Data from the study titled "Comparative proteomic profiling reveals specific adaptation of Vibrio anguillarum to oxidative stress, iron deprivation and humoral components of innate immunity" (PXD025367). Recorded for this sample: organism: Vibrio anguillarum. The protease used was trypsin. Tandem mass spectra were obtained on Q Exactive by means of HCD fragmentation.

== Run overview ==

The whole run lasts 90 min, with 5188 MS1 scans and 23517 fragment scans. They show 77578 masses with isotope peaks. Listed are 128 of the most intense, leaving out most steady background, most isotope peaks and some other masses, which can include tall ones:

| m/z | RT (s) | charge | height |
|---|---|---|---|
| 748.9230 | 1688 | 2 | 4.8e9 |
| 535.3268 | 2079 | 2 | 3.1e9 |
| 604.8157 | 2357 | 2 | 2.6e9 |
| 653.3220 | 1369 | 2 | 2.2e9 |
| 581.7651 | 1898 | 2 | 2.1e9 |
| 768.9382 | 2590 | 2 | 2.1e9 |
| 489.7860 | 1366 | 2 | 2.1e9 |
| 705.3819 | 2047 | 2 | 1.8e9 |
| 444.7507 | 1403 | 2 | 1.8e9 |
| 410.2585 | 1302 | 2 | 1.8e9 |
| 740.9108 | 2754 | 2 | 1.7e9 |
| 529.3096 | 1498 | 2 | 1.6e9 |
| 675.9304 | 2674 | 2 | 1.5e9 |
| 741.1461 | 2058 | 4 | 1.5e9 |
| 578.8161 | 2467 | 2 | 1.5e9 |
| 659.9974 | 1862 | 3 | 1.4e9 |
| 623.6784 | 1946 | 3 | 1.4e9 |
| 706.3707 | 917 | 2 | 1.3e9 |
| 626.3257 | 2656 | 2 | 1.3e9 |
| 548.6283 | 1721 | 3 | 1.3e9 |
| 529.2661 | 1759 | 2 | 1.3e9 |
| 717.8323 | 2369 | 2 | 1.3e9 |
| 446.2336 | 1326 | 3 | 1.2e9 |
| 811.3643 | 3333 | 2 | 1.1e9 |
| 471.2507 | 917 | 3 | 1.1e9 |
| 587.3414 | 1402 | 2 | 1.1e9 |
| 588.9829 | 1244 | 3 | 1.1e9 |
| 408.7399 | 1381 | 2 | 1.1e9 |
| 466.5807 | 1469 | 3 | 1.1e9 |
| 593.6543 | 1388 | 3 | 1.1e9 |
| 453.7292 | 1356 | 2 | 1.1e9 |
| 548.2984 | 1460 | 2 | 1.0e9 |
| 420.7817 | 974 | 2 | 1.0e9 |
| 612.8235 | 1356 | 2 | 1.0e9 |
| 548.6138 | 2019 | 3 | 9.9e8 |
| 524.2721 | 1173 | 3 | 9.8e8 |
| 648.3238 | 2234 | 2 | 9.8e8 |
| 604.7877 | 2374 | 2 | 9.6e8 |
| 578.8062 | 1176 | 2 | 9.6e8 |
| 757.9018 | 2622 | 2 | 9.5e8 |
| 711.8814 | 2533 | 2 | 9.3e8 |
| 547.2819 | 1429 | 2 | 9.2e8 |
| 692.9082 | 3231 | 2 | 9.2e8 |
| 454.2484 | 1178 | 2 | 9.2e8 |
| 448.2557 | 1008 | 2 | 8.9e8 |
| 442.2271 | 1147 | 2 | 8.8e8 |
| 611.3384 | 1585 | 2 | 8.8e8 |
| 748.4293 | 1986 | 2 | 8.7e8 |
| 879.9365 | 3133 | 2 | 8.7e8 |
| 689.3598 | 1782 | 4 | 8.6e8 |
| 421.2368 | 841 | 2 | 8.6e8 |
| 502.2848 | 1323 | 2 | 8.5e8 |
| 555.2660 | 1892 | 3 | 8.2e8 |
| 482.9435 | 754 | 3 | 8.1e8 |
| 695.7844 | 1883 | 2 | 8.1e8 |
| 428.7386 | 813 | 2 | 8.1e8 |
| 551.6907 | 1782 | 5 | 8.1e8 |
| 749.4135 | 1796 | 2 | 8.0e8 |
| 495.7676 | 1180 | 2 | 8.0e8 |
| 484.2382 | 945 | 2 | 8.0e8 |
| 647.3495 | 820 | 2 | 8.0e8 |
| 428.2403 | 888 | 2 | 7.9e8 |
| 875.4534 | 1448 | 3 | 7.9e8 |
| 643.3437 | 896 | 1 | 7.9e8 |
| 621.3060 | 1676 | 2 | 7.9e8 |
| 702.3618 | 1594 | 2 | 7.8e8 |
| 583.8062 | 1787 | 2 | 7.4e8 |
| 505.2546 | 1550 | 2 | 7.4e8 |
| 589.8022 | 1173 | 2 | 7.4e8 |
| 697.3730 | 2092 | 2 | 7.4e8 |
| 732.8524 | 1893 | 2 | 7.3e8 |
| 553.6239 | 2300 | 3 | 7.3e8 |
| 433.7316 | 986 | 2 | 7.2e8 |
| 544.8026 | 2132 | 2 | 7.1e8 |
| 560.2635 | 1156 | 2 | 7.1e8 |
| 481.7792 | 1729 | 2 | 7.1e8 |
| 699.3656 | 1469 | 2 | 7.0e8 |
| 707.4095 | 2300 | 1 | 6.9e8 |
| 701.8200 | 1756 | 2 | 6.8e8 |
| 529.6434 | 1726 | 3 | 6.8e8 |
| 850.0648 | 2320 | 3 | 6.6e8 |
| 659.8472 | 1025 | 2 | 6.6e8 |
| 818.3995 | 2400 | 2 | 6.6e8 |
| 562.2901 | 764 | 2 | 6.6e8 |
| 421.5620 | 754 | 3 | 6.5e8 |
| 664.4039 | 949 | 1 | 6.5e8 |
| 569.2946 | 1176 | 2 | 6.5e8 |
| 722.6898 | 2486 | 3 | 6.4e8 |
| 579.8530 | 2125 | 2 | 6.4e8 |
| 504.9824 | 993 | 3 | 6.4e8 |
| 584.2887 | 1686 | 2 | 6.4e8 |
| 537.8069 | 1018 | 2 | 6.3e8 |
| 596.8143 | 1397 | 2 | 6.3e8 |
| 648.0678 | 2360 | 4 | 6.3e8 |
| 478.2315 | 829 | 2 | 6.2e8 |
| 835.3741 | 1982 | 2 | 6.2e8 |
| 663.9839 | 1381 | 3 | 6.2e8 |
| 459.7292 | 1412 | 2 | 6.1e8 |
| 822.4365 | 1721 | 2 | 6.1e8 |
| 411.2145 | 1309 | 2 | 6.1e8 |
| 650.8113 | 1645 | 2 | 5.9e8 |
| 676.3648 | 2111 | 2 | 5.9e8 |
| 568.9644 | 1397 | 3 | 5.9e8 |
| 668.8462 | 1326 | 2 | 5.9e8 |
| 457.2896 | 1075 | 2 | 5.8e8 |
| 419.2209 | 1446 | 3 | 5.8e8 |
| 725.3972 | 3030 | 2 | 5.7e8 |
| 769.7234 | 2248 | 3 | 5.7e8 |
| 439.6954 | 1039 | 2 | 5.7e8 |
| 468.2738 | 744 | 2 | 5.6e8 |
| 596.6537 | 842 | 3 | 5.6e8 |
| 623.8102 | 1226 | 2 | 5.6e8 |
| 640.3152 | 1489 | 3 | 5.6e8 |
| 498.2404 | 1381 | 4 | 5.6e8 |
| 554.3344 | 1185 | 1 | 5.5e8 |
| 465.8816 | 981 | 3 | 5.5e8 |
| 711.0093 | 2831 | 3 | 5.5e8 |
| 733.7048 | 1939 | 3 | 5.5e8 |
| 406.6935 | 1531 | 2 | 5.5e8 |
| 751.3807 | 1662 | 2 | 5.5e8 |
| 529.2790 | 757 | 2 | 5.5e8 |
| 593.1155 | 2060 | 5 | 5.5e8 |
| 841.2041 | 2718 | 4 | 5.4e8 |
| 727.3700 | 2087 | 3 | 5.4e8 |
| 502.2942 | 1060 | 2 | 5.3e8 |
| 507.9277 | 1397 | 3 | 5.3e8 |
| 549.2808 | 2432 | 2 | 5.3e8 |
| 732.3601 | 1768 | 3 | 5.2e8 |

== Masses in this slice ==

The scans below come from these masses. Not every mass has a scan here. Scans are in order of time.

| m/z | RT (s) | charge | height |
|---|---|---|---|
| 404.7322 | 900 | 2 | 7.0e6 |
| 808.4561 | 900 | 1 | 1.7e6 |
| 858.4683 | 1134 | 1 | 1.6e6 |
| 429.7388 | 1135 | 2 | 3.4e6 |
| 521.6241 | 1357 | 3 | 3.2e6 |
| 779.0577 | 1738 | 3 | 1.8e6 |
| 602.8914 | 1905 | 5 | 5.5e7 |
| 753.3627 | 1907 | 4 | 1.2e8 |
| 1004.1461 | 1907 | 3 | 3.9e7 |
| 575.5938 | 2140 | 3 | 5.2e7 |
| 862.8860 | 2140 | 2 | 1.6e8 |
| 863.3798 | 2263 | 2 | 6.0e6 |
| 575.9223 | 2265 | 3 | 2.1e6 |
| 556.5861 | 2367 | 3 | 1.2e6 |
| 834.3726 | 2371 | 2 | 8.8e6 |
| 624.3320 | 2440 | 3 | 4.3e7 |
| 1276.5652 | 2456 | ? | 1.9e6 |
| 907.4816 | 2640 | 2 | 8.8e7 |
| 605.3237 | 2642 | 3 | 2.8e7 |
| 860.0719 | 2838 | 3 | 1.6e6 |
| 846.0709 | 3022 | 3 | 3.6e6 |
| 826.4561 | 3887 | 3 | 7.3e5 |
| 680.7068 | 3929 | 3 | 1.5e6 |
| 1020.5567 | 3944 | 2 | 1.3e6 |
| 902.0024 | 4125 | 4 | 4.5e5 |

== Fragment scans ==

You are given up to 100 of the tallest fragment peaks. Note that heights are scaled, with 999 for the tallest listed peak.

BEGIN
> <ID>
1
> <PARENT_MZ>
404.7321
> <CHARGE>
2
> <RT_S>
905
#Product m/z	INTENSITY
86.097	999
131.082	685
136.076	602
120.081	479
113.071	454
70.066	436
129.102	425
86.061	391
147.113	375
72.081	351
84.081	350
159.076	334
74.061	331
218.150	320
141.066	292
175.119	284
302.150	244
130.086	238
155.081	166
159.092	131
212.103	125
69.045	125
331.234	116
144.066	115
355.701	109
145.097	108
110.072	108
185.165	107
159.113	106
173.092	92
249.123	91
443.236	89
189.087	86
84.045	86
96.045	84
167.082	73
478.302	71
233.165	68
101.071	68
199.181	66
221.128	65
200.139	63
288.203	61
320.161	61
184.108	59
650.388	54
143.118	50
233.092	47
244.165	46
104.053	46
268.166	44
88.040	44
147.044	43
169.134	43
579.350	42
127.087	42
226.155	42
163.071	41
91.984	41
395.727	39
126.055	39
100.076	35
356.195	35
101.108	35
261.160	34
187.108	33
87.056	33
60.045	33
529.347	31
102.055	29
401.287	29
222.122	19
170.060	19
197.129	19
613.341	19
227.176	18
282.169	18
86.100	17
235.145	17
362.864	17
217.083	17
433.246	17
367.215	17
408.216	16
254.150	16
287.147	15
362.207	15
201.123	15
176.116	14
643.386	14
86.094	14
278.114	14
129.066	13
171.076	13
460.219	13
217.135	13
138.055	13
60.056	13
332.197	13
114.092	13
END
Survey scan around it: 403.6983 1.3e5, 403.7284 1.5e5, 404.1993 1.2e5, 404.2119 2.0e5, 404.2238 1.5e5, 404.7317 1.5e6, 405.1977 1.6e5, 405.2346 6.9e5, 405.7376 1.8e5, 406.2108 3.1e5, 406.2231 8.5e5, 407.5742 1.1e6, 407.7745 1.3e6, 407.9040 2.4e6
Peptide call: GTATFIAK (0.99)
Fragment assignments:
* 86.097 = immonium L/I
* 131.082 = a2
* 120.081 = immonium F
* 129.102 = y1-H2O
* 147.113 = y1
* 84.081 = immonium K-NH3
* 159.076 = b2
* 74.061 = immonium T
* 218.150 = y2
* 141.066 = b2-H2O
* 302.150 = int(ATF-H2O)
* 130.086 = y1-NH3
* 212.103 = b3-H2O
* 331.234 = y3
* 478.302 = y4
* 200.139 = y2-H2O
* 320.161 = int(ATF)
* 650.388 = y6
* 579.350 = y5
* 395.727 = prec-H2O²⁺
* 101.108 = immonium K
* 433.246 = int(ATFI)
* 367.215 = y7-H2O²⁺
* 362.207 = int(TFI)
* 201.123 = y2-NH3
* 460.219 = b5-H2O
* 332.197 = int(FIA)

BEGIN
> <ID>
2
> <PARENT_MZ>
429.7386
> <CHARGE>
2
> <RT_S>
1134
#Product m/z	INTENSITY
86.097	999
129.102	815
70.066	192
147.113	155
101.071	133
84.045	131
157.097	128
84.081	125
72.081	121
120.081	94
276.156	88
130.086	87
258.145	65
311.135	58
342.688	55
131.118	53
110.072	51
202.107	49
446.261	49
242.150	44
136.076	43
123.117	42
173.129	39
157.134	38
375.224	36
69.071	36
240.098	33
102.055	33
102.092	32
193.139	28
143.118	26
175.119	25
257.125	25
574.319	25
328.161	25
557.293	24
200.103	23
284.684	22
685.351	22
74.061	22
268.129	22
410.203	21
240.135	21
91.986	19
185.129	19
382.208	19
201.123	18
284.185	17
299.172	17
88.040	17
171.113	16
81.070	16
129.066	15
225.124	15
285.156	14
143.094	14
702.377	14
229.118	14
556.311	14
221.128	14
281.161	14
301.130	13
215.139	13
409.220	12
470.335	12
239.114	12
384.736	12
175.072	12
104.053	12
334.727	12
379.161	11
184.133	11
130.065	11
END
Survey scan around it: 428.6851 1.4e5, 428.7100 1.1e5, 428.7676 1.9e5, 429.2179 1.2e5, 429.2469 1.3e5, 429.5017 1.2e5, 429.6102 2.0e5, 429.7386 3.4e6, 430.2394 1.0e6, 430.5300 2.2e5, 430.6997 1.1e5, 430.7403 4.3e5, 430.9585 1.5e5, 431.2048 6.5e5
Peptide call: (carb)-IQQAVEK (0.90)
Fragment assignments:
* 86.097 = immonium L/I
* 129.102 = a1
* 147.113 = y1
* 101.071 = immonium Q
* 84.045 = immonium E-H2O
* 157.097 = b1
* 84.081 = immonium K-NH3
* 72.081 = immonium V
* 276.156 = y2
* 130.086 = y1-NH3
* 258.145 = y2-H2O
* 342.688 = y6-H2O²⁺
* 446.261 = y4
* 375.224 = y3
* 102.055 = immonium E
* 143.118 = int(AV-CO)
* 257.125 = int(QQ)
* 574.319 = y5
* 328.161 = int(QQA)
* 557.293 = y5-NH3
* 200.103 = int(QA)
* 685.351 = y6-NH3
* 268.129 = b2-NH3
* 201.123 = int(VE-CO)
* 299.172 = int(QAV)
* 171.113 = int(AV)
* 285.156 = b2
* 702.377 = y6
* 229.118 = int(VE)
* 556.311 = y5-H2O

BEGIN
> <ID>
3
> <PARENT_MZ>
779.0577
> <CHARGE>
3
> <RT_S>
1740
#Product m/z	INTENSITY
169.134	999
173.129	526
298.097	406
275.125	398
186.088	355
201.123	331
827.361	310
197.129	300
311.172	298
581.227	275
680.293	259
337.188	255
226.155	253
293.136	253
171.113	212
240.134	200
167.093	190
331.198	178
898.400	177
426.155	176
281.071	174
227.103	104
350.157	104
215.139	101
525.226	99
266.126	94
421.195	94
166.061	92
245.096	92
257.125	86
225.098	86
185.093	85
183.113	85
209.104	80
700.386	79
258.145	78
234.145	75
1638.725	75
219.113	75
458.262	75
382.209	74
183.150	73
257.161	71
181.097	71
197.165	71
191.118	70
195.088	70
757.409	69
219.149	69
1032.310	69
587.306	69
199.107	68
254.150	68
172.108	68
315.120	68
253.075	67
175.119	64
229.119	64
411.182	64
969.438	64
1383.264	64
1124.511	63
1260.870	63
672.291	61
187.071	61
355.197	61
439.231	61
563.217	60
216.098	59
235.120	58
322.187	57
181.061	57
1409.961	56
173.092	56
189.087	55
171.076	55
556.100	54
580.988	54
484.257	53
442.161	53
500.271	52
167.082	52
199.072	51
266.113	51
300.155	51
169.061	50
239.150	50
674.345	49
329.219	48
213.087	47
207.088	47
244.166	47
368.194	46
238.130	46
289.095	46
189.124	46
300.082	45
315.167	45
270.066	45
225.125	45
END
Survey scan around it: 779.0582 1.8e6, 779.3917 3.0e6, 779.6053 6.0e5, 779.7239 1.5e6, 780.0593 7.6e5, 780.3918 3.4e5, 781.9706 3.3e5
Peptide call: SLKEELGIEGPVNAAFVC(cam)AGHH (0.99)
Fragment assignments:
* 173.129 = a2
* 275.125 = y2-H2O
* 201.123 = b2
* 827.361 = y7
* 311.172 = int(PVN)
* 581.227 = y5
* 680.293 = y6
* 293.136 = y2
* 898.400 = y8
* 426.155 = int(C(cam)AGH)
* 350.157 = y3
* 266.126 = int(AGH)
* 421.195 = y4
* 257.125 = int(NAA)
* 183.113 = b2-H2O
* 700.386 = b6
* 458.262 = b4
* 382.209 = int(PVNA)
* 757.409 = b7
* 587.306 = b5
* 254.150 = int(GPV)
* 969.438 = y9
* 500.271 = b9²⁺
* 300.155 = int(ELG)
* 329.219 = b3
* 368.194 = int(GPVN)
* 289.095 = int(C(cam)AG)

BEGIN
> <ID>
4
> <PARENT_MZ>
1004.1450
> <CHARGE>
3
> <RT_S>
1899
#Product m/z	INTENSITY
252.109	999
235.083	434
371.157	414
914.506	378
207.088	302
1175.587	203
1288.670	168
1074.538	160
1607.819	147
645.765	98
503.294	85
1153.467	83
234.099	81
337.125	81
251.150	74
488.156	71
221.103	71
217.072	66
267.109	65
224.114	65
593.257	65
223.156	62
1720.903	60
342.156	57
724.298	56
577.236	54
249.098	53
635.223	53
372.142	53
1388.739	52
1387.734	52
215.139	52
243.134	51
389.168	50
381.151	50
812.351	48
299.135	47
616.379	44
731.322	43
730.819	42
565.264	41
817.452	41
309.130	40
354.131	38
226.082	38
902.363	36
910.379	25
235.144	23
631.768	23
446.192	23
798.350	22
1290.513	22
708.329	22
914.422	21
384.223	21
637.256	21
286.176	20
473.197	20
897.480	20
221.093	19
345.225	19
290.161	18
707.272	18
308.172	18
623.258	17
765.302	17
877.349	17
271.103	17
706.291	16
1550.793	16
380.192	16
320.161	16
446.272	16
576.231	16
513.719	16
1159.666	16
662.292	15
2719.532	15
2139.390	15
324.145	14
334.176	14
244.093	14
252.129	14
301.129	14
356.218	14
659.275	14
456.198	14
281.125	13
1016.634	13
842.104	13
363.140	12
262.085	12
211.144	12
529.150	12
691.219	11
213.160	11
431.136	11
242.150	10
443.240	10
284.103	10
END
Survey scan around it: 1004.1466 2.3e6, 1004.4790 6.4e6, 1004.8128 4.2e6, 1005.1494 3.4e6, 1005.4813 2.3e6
Peptide call: HNHGFMWNEHLGYVLTC(cam)PSNLGTGLR (0.99)
Fragment assignments:
* 252.109 = b2
* 235.083 = b2-NH3
* 371.157 = b3-H2O
* 914.506 = y9
* 1175.587 = y11
* 1288.670 = y12
* 1074.538 = y10
* 1607.819 = y15
* 645.765 = b10²⁺
* 503.294 = y5
* 1153.467 = b9
* 234.099 = b2-H2O
* 251.150 = int(HL)
* 267.109 = int(EH)
* 224.114 = a2
* 593.257 = b5
* 223.156 = int(HL-CO)
* 1720.903 = y16
* 342.156 = int(HGF)
* 724.298 = b6
* 577.236 = b9²⁺
* 249.098 = int(EH-H2O)
* 372.142 = b3-NH3
* 1388.739 = y13+i
* 1387.734 = y13
* 215.139 = int(LT)
* 389.168 = b3
* 381.151 = int(NEH)
* 812.351 = b13²⁺
* 299.135 = int(PSN)
* 616.379 = y6
* 731.322 = b12²⁺+i
* 730.819 = b12²⁺
* 565.264 = a5
* 817.452 = y8
* 309.130 = int(NHG)
* 226.082 = int(NE-H2O)
* 910.379 = b7
* 446.192 = b4
* 1290.513 = b10
* 637.256 = b10-NH3²⁺
* 473.197 = int(HGFM)
* 897.480 = y9-NH3
* 221.093 = int(GY)
* 345.225 = y3
* 707.272 = b6-NH3
* 308.172 = int(HLG)
* 706.291 = b6-H2O
* 1550.793 = y14
* 380.192 = int(EHL)
* 320.161 = int(GYV)
* 446.272 = y4
* 576.231 = b5-NH3
* 334.176 = int(LGY)
* 244.093 = int(NE)
* 301.129 = int(WN)
* 456.198 = int(NHGF)
* 281.125 = int(PSN-H2O)
* 363.140 = int(NEH-H2O)
* 262.085 = int(TC(cam))
* 213.160 = int(VL)

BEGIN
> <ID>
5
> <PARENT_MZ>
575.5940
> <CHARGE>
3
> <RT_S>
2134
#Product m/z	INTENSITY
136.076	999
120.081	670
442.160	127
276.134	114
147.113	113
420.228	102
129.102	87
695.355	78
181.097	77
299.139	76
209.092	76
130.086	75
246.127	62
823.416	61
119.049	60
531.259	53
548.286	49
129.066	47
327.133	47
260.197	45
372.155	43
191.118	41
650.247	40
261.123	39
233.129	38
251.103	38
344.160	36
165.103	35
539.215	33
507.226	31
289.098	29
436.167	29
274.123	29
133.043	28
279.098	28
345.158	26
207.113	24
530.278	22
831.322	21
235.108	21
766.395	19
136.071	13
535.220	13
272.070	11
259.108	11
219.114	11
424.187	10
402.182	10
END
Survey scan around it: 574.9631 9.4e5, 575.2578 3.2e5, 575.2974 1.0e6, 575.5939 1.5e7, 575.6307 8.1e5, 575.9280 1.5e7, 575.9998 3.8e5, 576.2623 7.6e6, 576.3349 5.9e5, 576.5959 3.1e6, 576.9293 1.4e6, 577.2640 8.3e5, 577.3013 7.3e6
Peptide call: EPYYDYAGAFQC(cam)LK (0.99)
Fragment assignments:
* 136.076 = immonium Y
* 120.081 = immonium F
* 442.160 = int(YYD)
* 276.134 = int(FQ)
* 147.113 = y1
* 420.228 = y3
* 129.102 = y1-H2O
* 695.355 = y5
* 299.139 = int(YY-CO)
* 209.092 = b2-H2O
* 130.086 = y1-NH3
* 246.127 = int(C(cam)L-CO)
* 823.416 = y7
* 531.259 = y4-NH3
* 548.286 = y4
* 129.066 = int(AG)
* 327.133 = int(YY)
* 260.197 = y2
* 372.155 = b3-H2O
* 191.118 = int(AF-CO)
* 650.247 = b5-H2O
* 261.123 = int(PY)
* 233.129 = int(PY-CO)
* 251.103 = int(YD-CO)
* 539.215 = int(PYYD)
* 289.098 = int(QC(cam))
* 436.167 = int(FQC(cam))
* 274.123 = int(C(cam)L)
* 133.043 = immonium C(cam)
* 279.098 = int(YD)
* 207.113 = int(YA-CO)
* 530.278 = y4-H2O
* 831.322 = b6
* 235.108 = int(YA)
* 766.395 = y6
* 535.220 = b4-H2O
* 219.114 = int(AF)
* 424.187 = int(PYY)
* 402.182 = int(QC(cam)L)

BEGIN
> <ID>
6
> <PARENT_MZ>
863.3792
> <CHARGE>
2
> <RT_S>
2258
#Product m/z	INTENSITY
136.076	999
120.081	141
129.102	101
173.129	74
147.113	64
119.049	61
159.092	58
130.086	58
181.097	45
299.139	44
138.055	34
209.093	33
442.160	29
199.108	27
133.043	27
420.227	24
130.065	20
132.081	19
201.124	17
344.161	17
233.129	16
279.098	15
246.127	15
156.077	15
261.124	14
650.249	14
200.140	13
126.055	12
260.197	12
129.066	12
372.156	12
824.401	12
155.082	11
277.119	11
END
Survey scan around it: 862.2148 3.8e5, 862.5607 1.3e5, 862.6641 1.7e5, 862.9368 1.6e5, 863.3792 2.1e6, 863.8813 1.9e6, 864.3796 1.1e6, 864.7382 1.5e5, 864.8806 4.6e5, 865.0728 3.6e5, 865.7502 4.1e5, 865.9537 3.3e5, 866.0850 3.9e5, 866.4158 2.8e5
Against scan 5, this peptide measures about 0.98 Da heavier. Shared peaks include scan 5's y1, y2 and y3. Shifted by that mass: scan 5's y7 to 824.401.
Peptide call: EPYYDYAGAFQ(deam)C(cam)LK (0.70); anything else (0.30)
Fragment assignments:
* 136.076 = immonium Y
* 120.081 = immonium F
* 129.102 = y1-H2O
* 147.113 = y1
* 130.086 = y1-NH3
* 209.093 = b2-H2O
* 442.160 = int(YYD)
* 199.108 = a2
* 133.043 = immonium C(cam)
* 420.227 = y3
* 233.129 = int(PY-CO)
* 279.098 = int(YD)
* 261.124 = int(PY)
* 650.249 = b5-H2O
* 260.197 = y2
* 129.066 = int(AG)
* 372.156 = b3-H2O
* 824.401 = y7
* 277.119 = int(FQ(deam))

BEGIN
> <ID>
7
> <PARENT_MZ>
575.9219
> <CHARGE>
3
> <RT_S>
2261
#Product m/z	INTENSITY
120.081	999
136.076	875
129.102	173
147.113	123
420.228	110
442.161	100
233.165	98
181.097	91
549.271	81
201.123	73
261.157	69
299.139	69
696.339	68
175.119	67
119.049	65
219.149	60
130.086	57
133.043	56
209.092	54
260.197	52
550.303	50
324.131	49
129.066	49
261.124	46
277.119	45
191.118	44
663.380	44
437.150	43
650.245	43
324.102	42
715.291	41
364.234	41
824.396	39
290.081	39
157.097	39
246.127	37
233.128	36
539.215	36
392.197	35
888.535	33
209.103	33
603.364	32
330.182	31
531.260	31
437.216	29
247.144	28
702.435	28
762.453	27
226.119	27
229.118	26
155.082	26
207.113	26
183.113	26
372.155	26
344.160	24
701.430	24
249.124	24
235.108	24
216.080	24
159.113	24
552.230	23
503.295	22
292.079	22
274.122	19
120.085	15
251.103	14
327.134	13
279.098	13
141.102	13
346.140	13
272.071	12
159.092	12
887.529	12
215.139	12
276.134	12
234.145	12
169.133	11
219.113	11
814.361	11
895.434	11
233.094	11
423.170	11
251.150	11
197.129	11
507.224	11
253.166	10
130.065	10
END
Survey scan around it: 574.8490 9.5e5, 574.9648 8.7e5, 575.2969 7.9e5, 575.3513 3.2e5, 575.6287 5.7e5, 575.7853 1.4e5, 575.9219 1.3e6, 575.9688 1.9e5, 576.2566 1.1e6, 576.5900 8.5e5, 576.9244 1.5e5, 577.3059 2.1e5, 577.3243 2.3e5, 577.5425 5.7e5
Against scan 5, this peptide measures about 0.98 Da heavier. Shared peaks include scan 5's y1, y2 and y3. Shifted by that mass: scan 5's y4 to 549.271, y5 to 696.339, y7 to 824.396.
Peptide call: EPYYDYAGAFQ(deam)C(cam)LK (0.99)
Fragment assignments:
* 120.081 = immonium F
* 136.076 = immonium Y
* 129.102 = y1-H2O
* 147.113 = y1
* 420.228 = y3
* 442.161 = int(YYD)
* 549.271 = y4
* 299.139 = int(YY-CO)
* 696.339 = y5
* 130.086 = y1-NH3
* 133.043 = immonium C(cam)
* 209.092 = b2-H2O
* 260.197 = y2
* 129.066 = int(AG)
* 261.124 = int(PY)
* 277.119 = int(FQ(deam))
* 191.118 = int(AF-CO)
* 437.150 = int(FQ(deam)C(cam))
* 650.245 = b5-H2O
* 824.396 = y7
* 290.081 = int(Q(deam)C(cam))
* 246.127 = int(C(cam)L-CO)
* 233.128 = int(PY-CO)
* 539.215 = int(PYYD)
* 531.260 = y4-H2O
* 207.113 = int(YA-CO)
* 372.155 = b3-H2O
* 249.124 = int(FQ(deam)-CO)
* 235.108 = int(YA)
* 274.122 = int(C(cam)L)
* 251.103 = int(YD-CO)
* 327.134 = int(YY)
* 279.098 = int(YD)
* 276.134 = int(GAF)
* 219.113 = int(AF)
* 895.434 = y8

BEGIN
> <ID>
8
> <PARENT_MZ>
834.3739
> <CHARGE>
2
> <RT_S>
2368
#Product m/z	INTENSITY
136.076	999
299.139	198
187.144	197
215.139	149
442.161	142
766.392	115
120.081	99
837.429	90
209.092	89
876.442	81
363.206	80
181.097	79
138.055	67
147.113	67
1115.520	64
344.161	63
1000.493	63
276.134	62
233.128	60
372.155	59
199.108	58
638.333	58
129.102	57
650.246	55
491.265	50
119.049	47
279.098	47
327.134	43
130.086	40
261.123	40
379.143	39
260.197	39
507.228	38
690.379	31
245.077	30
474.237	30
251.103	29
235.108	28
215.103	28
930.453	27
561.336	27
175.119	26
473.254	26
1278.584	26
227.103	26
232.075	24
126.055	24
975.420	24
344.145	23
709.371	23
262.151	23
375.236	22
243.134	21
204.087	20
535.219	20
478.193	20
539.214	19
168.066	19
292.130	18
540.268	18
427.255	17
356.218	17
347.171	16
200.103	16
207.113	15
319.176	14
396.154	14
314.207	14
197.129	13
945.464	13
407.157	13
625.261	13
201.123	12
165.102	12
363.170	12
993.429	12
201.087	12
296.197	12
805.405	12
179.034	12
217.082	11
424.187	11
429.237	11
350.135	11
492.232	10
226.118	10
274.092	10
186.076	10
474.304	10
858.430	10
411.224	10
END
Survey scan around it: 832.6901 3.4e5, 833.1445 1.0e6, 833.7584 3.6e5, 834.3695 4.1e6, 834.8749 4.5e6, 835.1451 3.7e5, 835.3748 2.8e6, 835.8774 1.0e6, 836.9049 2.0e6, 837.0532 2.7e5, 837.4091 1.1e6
Relative to scan 5, the neutral mass is about 57.03 Da lighter. The peaks in common include scan 5's y1 and y2. Shifted by that mass: that scan's y3 to 363.206, y4 to 491.265, y5 to 638.333, y6 to 709.371, y7 to 766.392.
Peptide call: EPYYDYAGAFQCLK (0.99)
Fragment assignments:
* 136.076 = immonium Y
* 299.139 = int(YY-CO)
* 442.161 = int(YYD)
* 766.392 = y7
* 120.081 = immonium F
* 837.429 = y8
* 209.092 = b2-H2O
* 363.206 = y3
* 147.113 = y1
* 1115.520 = y10
* 1000.493 = y9
* 276.134 = int(FQ)
* 233.128 = int(PY-CO)
* 372.155 = b3-H2O
* 199.108 = a2
* 638.333 = y5
* 129.102 = y1-H2O
* 650.246 = b5-H2O
* 491.265 = y4
* 279.098 = int(YD)
* 327.134 = int(YY)
* 130.086 = y1-NH3
* 261.123 = int(PY)
* 379.143 = int(FQC)
* 260.197 = y2
* 474.237 = y4-NH3
* 251.103 = int(YD-CO)
* 235.108 = int(YA)
* 473.254 = y4-H2O
* 1278.584 = y11
* 227.103 = b2
* 232.075 = int(QC)
* 709.371 = y6
* 535.219 = b4-H2O
* 539.214 = int(PYYD)
* 292.130 = int(YAG)
* 347.171 = int(AFQ)
* 200.103 = int(AGA)
* 207.113 = int(YA-CO)
* 407.157 = int(DYAG)
* 424.187 = int(PYY)
* 350.135 = int(DYA)
* 492.232 = y9-NH3²⁺

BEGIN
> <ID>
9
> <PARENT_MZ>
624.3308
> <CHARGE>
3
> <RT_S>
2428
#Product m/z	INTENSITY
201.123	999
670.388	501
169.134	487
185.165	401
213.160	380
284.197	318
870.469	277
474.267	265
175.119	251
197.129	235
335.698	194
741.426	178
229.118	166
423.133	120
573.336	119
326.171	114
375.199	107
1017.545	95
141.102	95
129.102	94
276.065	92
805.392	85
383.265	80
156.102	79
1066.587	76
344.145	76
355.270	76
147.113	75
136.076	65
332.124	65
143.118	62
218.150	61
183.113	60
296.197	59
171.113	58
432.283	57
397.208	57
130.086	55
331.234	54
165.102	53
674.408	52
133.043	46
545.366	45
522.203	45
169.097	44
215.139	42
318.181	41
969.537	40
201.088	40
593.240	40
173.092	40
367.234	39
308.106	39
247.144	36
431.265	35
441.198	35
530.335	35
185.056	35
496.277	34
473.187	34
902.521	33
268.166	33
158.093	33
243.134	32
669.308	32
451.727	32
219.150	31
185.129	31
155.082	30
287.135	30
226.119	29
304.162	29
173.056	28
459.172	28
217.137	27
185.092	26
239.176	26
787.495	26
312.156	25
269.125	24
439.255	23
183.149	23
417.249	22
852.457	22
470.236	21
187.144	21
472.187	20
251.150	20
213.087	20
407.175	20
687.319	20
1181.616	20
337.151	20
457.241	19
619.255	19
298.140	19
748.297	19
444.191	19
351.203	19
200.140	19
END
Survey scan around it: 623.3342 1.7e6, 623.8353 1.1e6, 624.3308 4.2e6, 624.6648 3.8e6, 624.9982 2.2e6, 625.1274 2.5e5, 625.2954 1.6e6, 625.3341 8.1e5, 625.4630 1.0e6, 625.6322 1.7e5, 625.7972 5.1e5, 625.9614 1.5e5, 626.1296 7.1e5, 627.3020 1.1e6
Peptide call: VLAVFC(cam)DPVEAPVVAER (0.99)
Fragment assignments:
* 670.388 = y6
* 169.134 = int(PV-CO)
* 185.165 = a2
* 213.160 = b2
* 284.197 = b3
* 870.469 = y8
* 474.267 = y4
* 175.119 = y1
* 197.129 = int(PV)
* 335.698 = y6²⁺
* 741.426 = y7
* 423.133 = int(FC(cam)D)
* 573.336 = y5
* 326.171 = int(PVE)
* 375.199 = y3
* 141.102 = int(AP-CO)
* 276.065 = int(C(cam)D)
* 805.392 = b7
* 383.265 = b4
* 1066.587 = y10
* 355.270 = a4
* 143.118 = int(AV-CO)
* 296.197 = int(PVV)
* 171.113 = int(AV)
* 397.208 = int(PVEA)
* 133.043 = immonium C(cam)
* 522.203 = int(VFC(cam)D)
* 169.097 = int(AP)
* 318.181 = int(AVF)
* 969.537 = y9
* 201.088 = int(EA)
* 173.092 = int(EA-CO)
* 367.234 = int(APVV)
* 308.106 = int(FC(cam))
* 247.144 = int(VF)
* 431.265 = int(LAVF)
* 441.198 = int(DPVE)
* 530.335 = b5
* 496.277 = int(PVVAE)
* 268.166 = int(APV)
* 158.093 = y1-NH3
* 219.150 = int(VF-CO)
* 185.129 = int(LA)
* 287.135 = y2-NH3
* 304.162 = y2
* 185.092 = int(DP-CO)
* 312.156 = int(DPV)
* 852.457 = y8-H2O
* 472.187 = int(C(cam)DPV)
* 213.087 = int(DP)
* 407.175 = int(VFC(cam))
* 1181.616 = y11
* 457.241 = y4-NH3
* 298.140 = int(EAP)
Another precursor seems to contribute: DIDDLELTLAK [z=2] - y1 147.113, y2 218.150, b2 229.118, y3 331.234, b3 344.145, y4 432.283, b4 459.172, y5 545.366, y6 674.408, y7 787.495, y8 902.521, y9 1017.545

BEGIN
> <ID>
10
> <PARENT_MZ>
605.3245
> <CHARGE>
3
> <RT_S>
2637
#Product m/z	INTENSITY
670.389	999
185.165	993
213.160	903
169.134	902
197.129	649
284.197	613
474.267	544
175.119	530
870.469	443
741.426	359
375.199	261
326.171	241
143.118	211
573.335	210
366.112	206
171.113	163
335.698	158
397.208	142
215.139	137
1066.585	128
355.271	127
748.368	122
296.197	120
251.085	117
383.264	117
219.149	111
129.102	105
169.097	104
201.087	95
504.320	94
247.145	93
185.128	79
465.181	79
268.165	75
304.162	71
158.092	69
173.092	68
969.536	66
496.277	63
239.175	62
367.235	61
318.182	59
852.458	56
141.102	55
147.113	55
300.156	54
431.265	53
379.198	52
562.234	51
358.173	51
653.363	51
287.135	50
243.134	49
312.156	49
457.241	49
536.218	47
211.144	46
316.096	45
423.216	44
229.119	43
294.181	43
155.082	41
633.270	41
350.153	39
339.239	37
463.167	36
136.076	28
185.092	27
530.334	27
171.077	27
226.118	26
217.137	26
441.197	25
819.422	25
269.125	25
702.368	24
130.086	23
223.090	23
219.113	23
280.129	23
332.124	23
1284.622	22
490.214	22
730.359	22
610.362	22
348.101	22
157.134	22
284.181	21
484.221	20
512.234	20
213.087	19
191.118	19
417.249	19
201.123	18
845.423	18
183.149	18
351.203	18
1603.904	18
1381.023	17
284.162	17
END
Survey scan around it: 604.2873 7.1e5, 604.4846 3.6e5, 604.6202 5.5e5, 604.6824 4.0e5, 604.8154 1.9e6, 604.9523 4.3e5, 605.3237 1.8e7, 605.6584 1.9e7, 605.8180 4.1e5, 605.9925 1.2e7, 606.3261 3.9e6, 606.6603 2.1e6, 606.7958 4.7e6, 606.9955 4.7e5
Relative to scan 9, this peptide measures about 57.02 Da lighter. Shared peaks include that scan's y4, y5, y6, y6²⁺, y7, y8, y9 and y10. Moved by the same mass: scan 9's b7 to 748.368.
Peptide call: VLAVFCDPVEAPVVAER (0.99)
Fragment assignments:
* 670.389 = y6
* 185.165 = a2
* 213.160 = b2
* 169.134 = int(PV-CO)
* 197.129 = int(PV)
* 284.197 = b3
* 474.267 = y4
* 175.119 = y1
* 870.469 = y8
* 741.426 = y7
* 375.199 = y3
* 326.171 = int(PVE)
* 143.118 = int(AV-CO)
* 573.335 = y5
* 366.112 = int(FCD)
* 171.113 = int(AV)
* 335.698 = y6²⁺
* 397.208 = int(PVEA)
* 1066.585 = y10
* 355.271 = a4
* 748.368 = b7
* 296.197 = int(PVV)
* 251.085 = int(FC)
* 383.264 = b4
* 219.149 = int(VF-CO)
* 169.097 = int(AP)
* 201.087 = int(EA)
* 247.145 = int(VF)
* 185.128 = int(LA)
* 465.181 = int(VFCD)
* 268.165 = int(APV)
* 304.162 = y2
* 158.092 = y1-NH3
* 173.092 = int(EA-CO)
* 969.536 = y9
* 496.277 = int(PVVAE)
* 367.235 = int(APVV)
* 318.182 = int(AVF)
* 852.458 = y8-H2O
* 141.102 = int(AP-CO)
* 300.156 = int(VEA)
* 431.265 = int(LAVF)
* 358.173 = y3-NH3
* 653.363 = y6-NH3
* 287.135 = y2-NH3
* 312.156 = int(DPV)
* 457.241 = y4-NH3
* 316.096 = int(CDP)
* 229.119 = int(VE)
* 350.153 = int(VFC)
* 463.167 = int(FCDP)
* 185.092 = int(DP-CO)
* 530.334 = b5
* 441.197 = int(DPVE)
* 223.090 = int(FC-CO)
* 1284.622 = y12
* 730.359 = b7-H2O
* 157.134 = int(LA-CO)
* 213.087 = int(DP)
* 201.123 = int(VE-CO)
* 845.423 = b8

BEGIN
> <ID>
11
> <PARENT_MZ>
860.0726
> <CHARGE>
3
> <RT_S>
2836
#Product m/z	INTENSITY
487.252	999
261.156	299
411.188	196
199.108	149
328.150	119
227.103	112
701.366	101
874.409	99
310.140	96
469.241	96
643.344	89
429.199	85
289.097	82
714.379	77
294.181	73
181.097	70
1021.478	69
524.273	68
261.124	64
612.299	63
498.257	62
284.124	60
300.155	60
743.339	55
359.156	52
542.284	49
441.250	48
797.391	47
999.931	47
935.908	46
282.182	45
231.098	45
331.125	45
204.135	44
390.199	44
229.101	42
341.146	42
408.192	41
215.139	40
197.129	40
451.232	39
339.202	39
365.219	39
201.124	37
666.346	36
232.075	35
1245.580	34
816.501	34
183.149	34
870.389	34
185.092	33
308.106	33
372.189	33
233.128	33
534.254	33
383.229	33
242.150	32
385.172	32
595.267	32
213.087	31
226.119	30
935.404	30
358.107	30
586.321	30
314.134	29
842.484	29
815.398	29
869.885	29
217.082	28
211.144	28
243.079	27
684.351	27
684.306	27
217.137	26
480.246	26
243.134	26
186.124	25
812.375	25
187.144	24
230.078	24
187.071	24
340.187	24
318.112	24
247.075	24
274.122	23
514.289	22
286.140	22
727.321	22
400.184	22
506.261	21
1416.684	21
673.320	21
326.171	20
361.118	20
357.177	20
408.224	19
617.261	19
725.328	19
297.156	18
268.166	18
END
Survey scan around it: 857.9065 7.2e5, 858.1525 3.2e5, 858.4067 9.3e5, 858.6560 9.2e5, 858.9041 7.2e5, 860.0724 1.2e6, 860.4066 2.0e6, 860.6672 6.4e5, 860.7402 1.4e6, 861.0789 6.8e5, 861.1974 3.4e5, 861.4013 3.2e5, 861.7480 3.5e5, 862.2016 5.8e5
Peptide call: AAMPTETIPALTDNMFC(cam)AGVPEGGK (0.90)
Fragment assignments:
* 487.252 = y5
* 261.156 = y3
* 328.150 = int(PTE)
* 874.409 = y9
* 310.140 = int(PTE-H2O)
* 469.241 = y5-H2O
* 643.344 = y7
* 429.199 = y9-NH3²⁺
* 289.097 = int(C(cam)AG)
* 714.379 = y8
* 1021.478 = y10
* 612.299 = int(PALTDN)
* 498.257 = int(PALTD)
* 284.124 = int(PEG)
* 542.284 = int(PTETI)
* 797.391 = b8-H2O
* 282.182 = int(IPA)
* 331.125 = int(TDN)
* 204.135 = y2
* 390.199 = y4
* 341.146 = int(PEGG)
* 1245.580 = y24-NH3²⁺
* 372.189 = y4-H2O
* 383.229 = int(TIPA)
* 586.321 = y6
* 815.398 = b8
* 684.306 = b7-H2O
* 186.124 = y2-H2O
* 274.122 = b3
* 326.171 = int(VPE)
* 361.118 = int(DNM)

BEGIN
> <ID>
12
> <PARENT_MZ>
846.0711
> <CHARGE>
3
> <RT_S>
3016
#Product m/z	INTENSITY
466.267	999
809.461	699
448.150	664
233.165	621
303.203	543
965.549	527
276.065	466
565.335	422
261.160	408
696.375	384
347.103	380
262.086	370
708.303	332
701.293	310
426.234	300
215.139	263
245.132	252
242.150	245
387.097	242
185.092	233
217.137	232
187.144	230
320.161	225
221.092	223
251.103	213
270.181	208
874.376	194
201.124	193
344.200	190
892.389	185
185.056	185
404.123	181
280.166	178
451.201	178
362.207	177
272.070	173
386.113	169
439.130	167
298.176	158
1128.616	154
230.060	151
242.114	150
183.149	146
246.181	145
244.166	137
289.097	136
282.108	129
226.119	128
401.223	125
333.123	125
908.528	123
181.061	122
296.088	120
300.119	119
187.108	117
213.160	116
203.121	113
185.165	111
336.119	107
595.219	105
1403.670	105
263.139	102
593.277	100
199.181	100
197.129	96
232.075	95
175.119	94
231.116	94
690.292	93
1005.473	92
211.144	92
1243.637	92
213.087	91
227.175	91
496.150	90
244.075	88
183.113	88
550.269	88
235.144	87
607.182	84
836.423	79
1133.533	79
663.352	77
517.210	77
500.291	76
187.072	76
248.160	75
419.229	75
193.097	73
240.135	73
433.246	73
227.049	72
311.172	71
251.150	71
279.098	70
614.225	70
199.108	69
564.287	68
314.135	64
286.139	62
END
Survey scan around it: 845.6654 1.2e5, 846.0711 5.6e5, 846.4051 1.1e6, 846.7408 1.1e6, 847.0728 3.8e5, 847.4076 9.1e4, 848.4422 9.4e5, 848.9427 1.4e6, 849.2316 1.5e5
Peptide call: FLTC(cam)ADPSLQC(cam)DYGVIMVYGVK (0.99)
Fragment assignments:
* 466.267 = y4
* 809.461 = y7
* 448.150 = int(TC(cam)AD)
* 233.165 = a2
* 303.203 = y3
* 965.549 = y9
* 565.335 = y5
* 261.160 = b2
* 696.375 = y6
* 347.103 = int(C(cam)AD)
* 708.303 = b6
* 701.293 = int(PSLQC(cam)D)
* 426.234 = int(PSLQ)
* 320.161 = int(YGV)
* 270.181 = int(GVI)
* 874.376 = b8-H2O
* 344.200 = b3-H2O
* 892.389 = b8
* 404.123 = int(QC(cam)D)
* 280.166 = int(PSL-H2O)
* 451.201 = int(MVYG)
* 362.207 = b3
* 439.130 = int(C(cam)DY)
* 298.176 = int(PSL)
* 1128.616 = y10
* 246.181 = y2
* 282.108 = int(DPS-H2O)
* 401.223 = int(GVIM)
* 333.123 = int(TC(cam)A)
* 908.528 = y8
* 300.119 = int(DPS)
* 336.119 = int(DYG)
* 1403.670 = y12
* 593.277 = b5
* 690.292 = b6-H2O
* 1005.473 = b9
* 1243.637 = y11
* 496.150 = int(C(cam)DYG)
* 1133.533 = b10
* 517.210 = int(LQC(cam)D)
* 419.229 = int(VYGV)
* 433.246 = int(YGVI)

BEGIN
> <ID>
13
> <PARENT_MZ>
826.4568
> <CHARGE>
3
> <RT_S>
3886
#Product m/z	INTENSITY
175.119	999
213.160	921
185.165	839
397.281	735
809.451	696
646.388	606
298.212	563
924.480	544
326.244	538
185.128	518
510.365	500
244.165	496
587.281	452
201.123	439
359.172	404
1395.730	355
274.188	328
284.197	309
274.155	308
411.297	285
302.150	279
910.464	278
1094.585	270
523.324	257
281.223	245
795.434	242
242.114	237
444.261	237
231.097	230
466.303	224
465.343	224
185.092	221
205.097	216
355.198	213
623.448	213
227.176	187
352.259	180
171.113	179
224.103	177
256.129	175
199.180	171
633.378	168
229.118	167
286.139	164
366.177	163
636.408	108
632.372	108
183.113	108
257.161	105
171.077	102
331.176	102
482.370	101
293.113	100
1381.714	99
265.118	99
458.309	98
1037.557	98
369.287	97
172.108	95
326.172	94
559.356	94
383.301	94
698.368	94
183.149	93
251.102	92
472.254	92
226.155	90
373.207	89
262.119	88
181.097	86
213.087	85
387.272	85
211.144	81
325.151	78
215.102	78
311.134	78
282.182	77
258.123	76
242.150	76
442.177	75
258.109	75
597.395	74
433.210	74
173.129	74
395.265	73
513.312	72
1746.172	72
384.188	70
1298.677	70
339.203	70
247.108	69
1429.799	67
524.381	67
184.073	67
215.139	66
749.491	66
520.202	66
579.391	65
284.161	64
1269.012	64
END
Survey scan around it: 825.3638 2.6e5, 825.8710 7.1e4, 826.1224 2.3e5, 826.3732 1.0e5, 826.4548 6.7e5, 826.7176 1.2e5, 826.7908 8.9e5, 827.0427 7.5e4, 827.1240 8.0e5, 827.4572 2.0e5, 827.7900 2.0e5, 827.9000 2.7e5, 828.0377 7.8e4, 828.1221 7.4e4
Peptide call: VLLALLSGPSMPGFGLDYSTAIVR (0.99)
Fragment assignments:
* 175.119 = y1
* 213.160 = b2
* 185.165 = a2
* 397.281 = b4
* 809.451 = y7
* 646.388 = y6
* 298.212 = int(LLA)
* 924.480 = y8
* 326.244 = b3
* 510.365 = b5
* 587.281 = int(PGFGLD)
* 359.172 = int(PGFG)
* 1395.730 = y13
* 274.188 = y2
* 284.197 = int(AIV)
* 411.297 = int(LLAL)
* 302.150 = int(PGF)
* 1094.585 = y10
* 242.114 = int(SGP)
* 355.198 = int(LSGP)
* 623.448 = b6
* 224.103 = int(SGP-H2O)
* 286.139 = int(GLD)
* 257.161 = y2-NH3
* 482.370 = a5
* 458.309 = y4
* 1037.557 = y9
* 369.287 = a4
* 559.356 = y5
* 698.368 = y13²⁺
* 472.254 = int(PGFGL)
* 373.207 = int(STAI)
* 262.119 = int(GFG)
* 387.272 = y3
* 433.210 = int(FGLD)
* 1298.677 = y12
* 749.491 = b8-H2O

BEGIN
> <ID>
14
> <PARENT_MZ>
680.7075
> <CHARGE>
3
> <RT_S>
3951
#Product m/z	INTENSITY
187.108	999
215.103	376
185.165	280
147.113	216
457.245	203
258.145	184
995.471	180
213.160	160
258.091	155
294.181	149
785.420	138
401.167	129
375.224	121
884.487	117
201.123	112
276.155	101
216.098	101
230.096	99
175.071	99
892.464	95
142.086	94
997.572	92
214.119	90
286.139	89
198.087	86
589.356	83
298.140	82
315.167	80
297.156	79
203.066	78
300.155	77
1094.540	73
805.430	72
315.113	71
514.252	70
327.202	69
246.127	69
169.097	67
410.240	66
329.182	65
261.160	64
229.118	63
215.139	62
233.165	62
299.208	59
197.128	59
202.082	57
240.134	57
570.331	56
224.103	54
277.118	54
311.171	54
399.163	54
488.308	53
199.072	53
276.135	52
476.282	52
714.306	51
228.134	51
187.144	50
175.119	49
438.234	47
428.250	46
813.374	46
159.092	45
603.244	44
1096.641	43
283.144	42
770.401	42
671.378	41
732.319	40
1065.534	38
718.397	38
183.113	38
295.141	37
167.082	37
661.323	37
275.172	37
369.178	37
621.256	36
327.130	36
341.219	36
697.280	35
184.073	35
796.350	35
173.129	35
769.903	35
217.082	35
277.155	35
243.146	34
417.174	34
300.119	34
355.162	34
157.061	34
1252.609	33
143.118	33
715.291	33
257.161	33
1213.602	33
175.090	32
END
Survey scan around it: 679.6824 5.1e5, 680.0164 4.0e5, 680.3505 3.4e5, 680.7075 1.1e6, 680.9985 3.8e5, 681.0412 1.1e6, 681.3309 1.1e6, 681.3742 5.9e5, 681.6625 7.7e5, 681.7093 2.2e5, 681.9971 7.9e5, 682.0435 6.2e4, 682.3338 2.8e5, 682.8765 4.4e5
Peptide call: DSLNSNTVLVLVNTIYFK (0.99)
Fragment assignments:
* 147.113 = y1
* 457.245 = y3
* 294.181 = y2
* 785.420 = y6
* 884.487 = y7
* 175.071 = a2
* 997.572 = y8
* 298.140 = b3-H2O
* 203.066 = b2
* 570.331 = y4
* 714.306 = b7-H2O
* 813.374 = b8-H2O
* 1096.641 = y9
* 671.378 = y5
* 732.319 = b7
* 277.155 = y2-NH3
* 715.291 = b7-NH3

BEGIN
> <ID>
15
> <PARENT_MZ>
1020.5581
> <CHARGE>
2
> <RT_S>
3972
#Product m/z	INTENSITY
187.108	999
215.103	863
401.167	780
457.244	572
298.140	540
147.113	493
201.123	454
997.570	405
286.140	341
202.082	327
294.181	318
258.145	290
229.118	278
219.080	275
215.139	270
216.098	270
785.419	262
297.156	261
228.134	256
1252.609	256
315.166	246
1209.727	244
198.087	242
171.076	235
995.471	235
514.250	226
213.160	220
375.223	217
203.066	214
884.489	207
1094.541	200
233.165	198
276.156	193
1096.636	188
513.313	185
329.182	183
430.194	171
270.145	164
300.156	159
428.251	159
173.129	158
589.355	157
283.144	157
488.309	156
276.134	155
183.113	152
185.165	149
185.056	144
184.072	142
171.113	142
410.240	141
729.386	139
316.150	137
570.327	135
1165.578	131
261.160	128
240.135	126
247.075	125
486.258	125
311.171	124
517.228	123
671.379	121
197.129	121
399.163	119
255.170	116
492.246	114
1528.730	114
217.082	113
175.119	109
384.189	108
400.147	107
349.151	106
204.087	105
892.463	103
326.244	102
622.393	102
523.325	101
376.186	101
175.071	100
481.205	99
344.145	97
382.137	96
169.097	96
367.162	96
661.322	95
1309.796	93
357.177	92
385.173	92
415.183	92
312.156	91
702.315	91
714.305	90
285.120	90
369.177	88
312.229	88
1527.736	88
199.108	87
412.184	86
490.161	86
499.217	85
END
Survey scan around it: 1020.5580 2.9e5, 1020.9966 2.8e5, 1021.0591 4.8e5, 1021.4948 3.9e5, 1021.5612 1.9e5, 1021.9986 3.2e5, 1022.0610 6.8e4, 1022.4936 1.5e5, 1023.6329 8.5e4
The same neutral mass as scan 14, in a different charge state and at about the same time. Shared peaks include that scan's y2, y3, y4, y5, y6, y7, y8 and y9.
Peptide call: DSLNSNTVLVLVNTIYFK (0.99)
Fragment assignments:
* 457.244 = y3
* 298.140 = b3-H2O
* 147.113 = y1
* 997.570 = y8
* 294.181 = y2
* 785.419 = y6
* 297.156 = int(SLN-H2O)
* 315.166 = int(SLN)
* 1209.727 = y10
* 203.066 = b2
* 884.489 = y7
* 1096.636 = y9
* 329.182 = int(NTI)
* 430.194 = b4
* 428.251 = int(NTVL)
* 185.056 = b2-H2O
* 316.150 = b3
* 570.327 = y4
* 311.171 = int(NTI-H2O)
* 517.228 = b5
* 671.379 = y5
* 492.246 = int(NTIY)
* 326.244 = int(LVL)
* 175.071 = a2
* 714.305 = b7-H2O
* 312.229 = int(VLV)
* 412.184 = b4-H2O
* 499.217 = b5-H2O

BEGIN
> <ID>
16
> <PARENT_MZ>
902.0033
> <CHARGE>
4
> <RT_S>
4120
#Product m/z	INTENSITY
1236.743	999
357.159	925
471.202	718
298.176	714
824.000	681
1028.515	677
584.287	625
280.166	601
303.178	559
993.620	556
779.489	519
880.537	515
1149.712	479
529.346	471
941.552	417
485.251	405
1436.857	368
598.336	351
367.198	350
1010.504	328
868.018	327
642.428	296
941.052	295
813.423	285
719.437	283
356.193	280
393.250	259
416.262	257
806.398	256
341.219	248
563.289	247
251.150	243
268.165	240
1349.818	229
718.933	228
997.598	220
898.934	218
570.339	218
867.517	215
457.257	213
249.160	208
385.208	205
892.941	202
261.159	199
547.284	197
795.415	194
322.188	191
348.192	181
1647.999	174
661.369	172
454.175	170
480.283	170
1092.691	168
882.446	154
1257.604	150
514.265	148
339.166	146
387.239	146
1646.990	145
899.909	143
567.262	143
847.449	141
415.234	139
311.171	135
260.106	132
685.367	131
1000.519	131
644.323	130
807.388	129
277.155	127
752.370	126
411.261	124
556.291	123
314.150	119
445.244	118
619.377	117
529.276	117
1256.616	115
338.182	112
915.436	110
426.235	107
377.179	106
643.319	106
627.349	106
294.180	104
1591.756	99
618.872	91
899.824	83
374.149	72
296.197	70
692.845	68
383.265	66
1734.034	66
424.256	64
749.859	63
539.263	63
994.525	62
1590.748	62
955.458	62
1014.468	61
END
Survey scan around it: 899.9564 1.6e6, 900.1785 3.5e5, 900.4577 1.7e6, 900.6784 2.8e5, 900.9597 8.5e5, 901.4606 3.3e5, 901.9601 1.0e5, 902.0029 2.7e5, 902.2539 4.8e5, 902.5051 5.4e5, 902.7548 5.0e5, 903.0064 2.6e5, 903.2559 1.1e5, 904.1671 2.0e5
Peptide call: LYAHLSQSQPMQNLLFSPISISGVLTHLLLGAR (0.95)
Fragment assignments:
* 1236.743 = y12
* 357.159 = int(QPM)
* 471.202 = int(PMQN)
* 298.176 = int(SPI)
* 824.000 = y16²⁺
* 1028.515 = b9
* 584.287 = int(PMQNL)
* 280.166 = int(SPI-H2O)
* 303.178 = y3
* 993.620 = y9
* 779.489 = y7
* 880.537 = y8
* 1149.712 = y11
* 529.346 = y5
* 941.552 = y18²⁺+i
* 485.251 = b4
* 1436.857 = y14
* 598.336 = b5
* 1010.504 = b9-H2O
* 868.018 = y17²⁺+i
* 642.428 = y6
* 941.052 = y18²⁺
* 813.423 = b7
* 719.437 = y14²⁺+i
* 356.193 = int(QNL)
* 416.262 = y4
* 806.398 = b14²⁺
* 341.219 = int(NLL)
* 563.289 = b10²⁺
* 251.150 = int(HL)
* 1349.818 = y13
* 718.933 = y14²⁺
* 997.598 = y19²⁺
* 570.339 = a5
* 867.517 = y17²⁺
* 457.257 = a4
* 249.160 = a2
* 385.208 = int(SPIS)
* 261.159 = int(LF)
* 795.415 = b7-H2O
* 322.188 = int(AHL)
* 348.192 = b3
* 1647.999 = y16+i
* 1092.691 = y10
* 882.446 = b8-H2O
* 1646.990 = y16
* 260.106 = int(MQ)
* 685.367 = b6
* 1000.519 = a9
* 277.155 = b2
* 411.261 = int(PISI)
* 445.244 = int(LFSP)
* 619.377 = y12²⁺+i
* 1256.616 = b11
* 338.182 = int(HLS)
* 294.180 = y8³⁺
* 618.872 = y12²⁺
* 374.149 = int(MQN)
* 1734.034 = y17
* 749.859 = b13²⁺

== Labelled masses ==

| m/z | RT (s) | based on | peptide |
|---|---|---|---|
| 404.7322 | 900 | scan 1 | GTATFIAK |
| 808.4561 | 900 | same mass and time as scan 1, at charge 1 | GTATFIAK |
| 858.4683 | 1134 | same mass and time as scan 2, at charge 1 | (carb)-IQQAVEK |
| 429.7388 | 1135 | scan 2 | (carb)-IQQAVEK |
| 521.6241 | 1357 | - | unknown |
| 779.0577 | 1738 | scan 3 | SLKEELGIEGPVNAAFVC(cam)AGHH |
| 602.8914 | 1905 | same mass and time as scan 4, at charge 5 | HNHGFMWNEHLGYVLTC(cam)PSNLGTGLR |
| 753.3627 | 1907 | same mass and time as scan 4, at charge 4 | HNHGFMWNEHLGYVLTC(cam)PSNLGTGLR |
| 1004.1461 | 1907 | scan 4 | HNHGFMWNEHLGYVLTC(cam)PSNLGTGLR |
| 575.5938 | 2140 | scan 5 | EPYYDYAGAFQC(cam)LK |
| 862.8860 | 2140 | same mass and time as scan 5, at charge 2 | EPYYDYAGAFQC(cam)LK |
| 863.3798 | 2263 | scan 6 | EPYYDYAGAFQ(deam)C(cam)LK (uncertain) |
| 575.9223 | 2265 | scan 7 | EPYYDYAGAFQ(deam)C(cam)LK |
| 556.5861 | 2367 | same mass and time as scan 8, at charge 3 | EPYYDYAGAFQCLK |
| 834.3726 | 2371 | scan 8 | EPYYDYAGAFQCLK |
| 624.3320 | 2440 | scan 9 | VLAVFC(cam)DPVEAPVVAER |
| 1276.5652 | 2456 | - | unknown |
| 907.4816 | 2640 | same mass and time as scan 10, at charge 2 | VLAVFCDPVEAPVVAER |
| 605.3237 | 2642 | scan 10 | VLAVFCDPVEAPVVAER |
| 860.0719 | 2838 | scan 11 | AAMPTETIPALTDNMFC(cam)AGVPEGGK |
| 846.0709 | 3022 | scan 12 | FLTC(cam)ADPSLQC(cam)DYGVIMVYGVK |
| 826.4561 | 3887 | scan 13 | VLLALLSGPSMPGFGLDYSTAIVR |
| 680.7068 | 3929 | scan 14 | DSLNSNTVLVLVNTIYFK |
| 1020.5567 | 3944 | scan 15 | DSLNSNTVLVLVNTIYFK |
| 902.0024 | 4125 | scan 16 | LYAHLSQSQPMQNLLFSPISISGVLTHLLLGAR |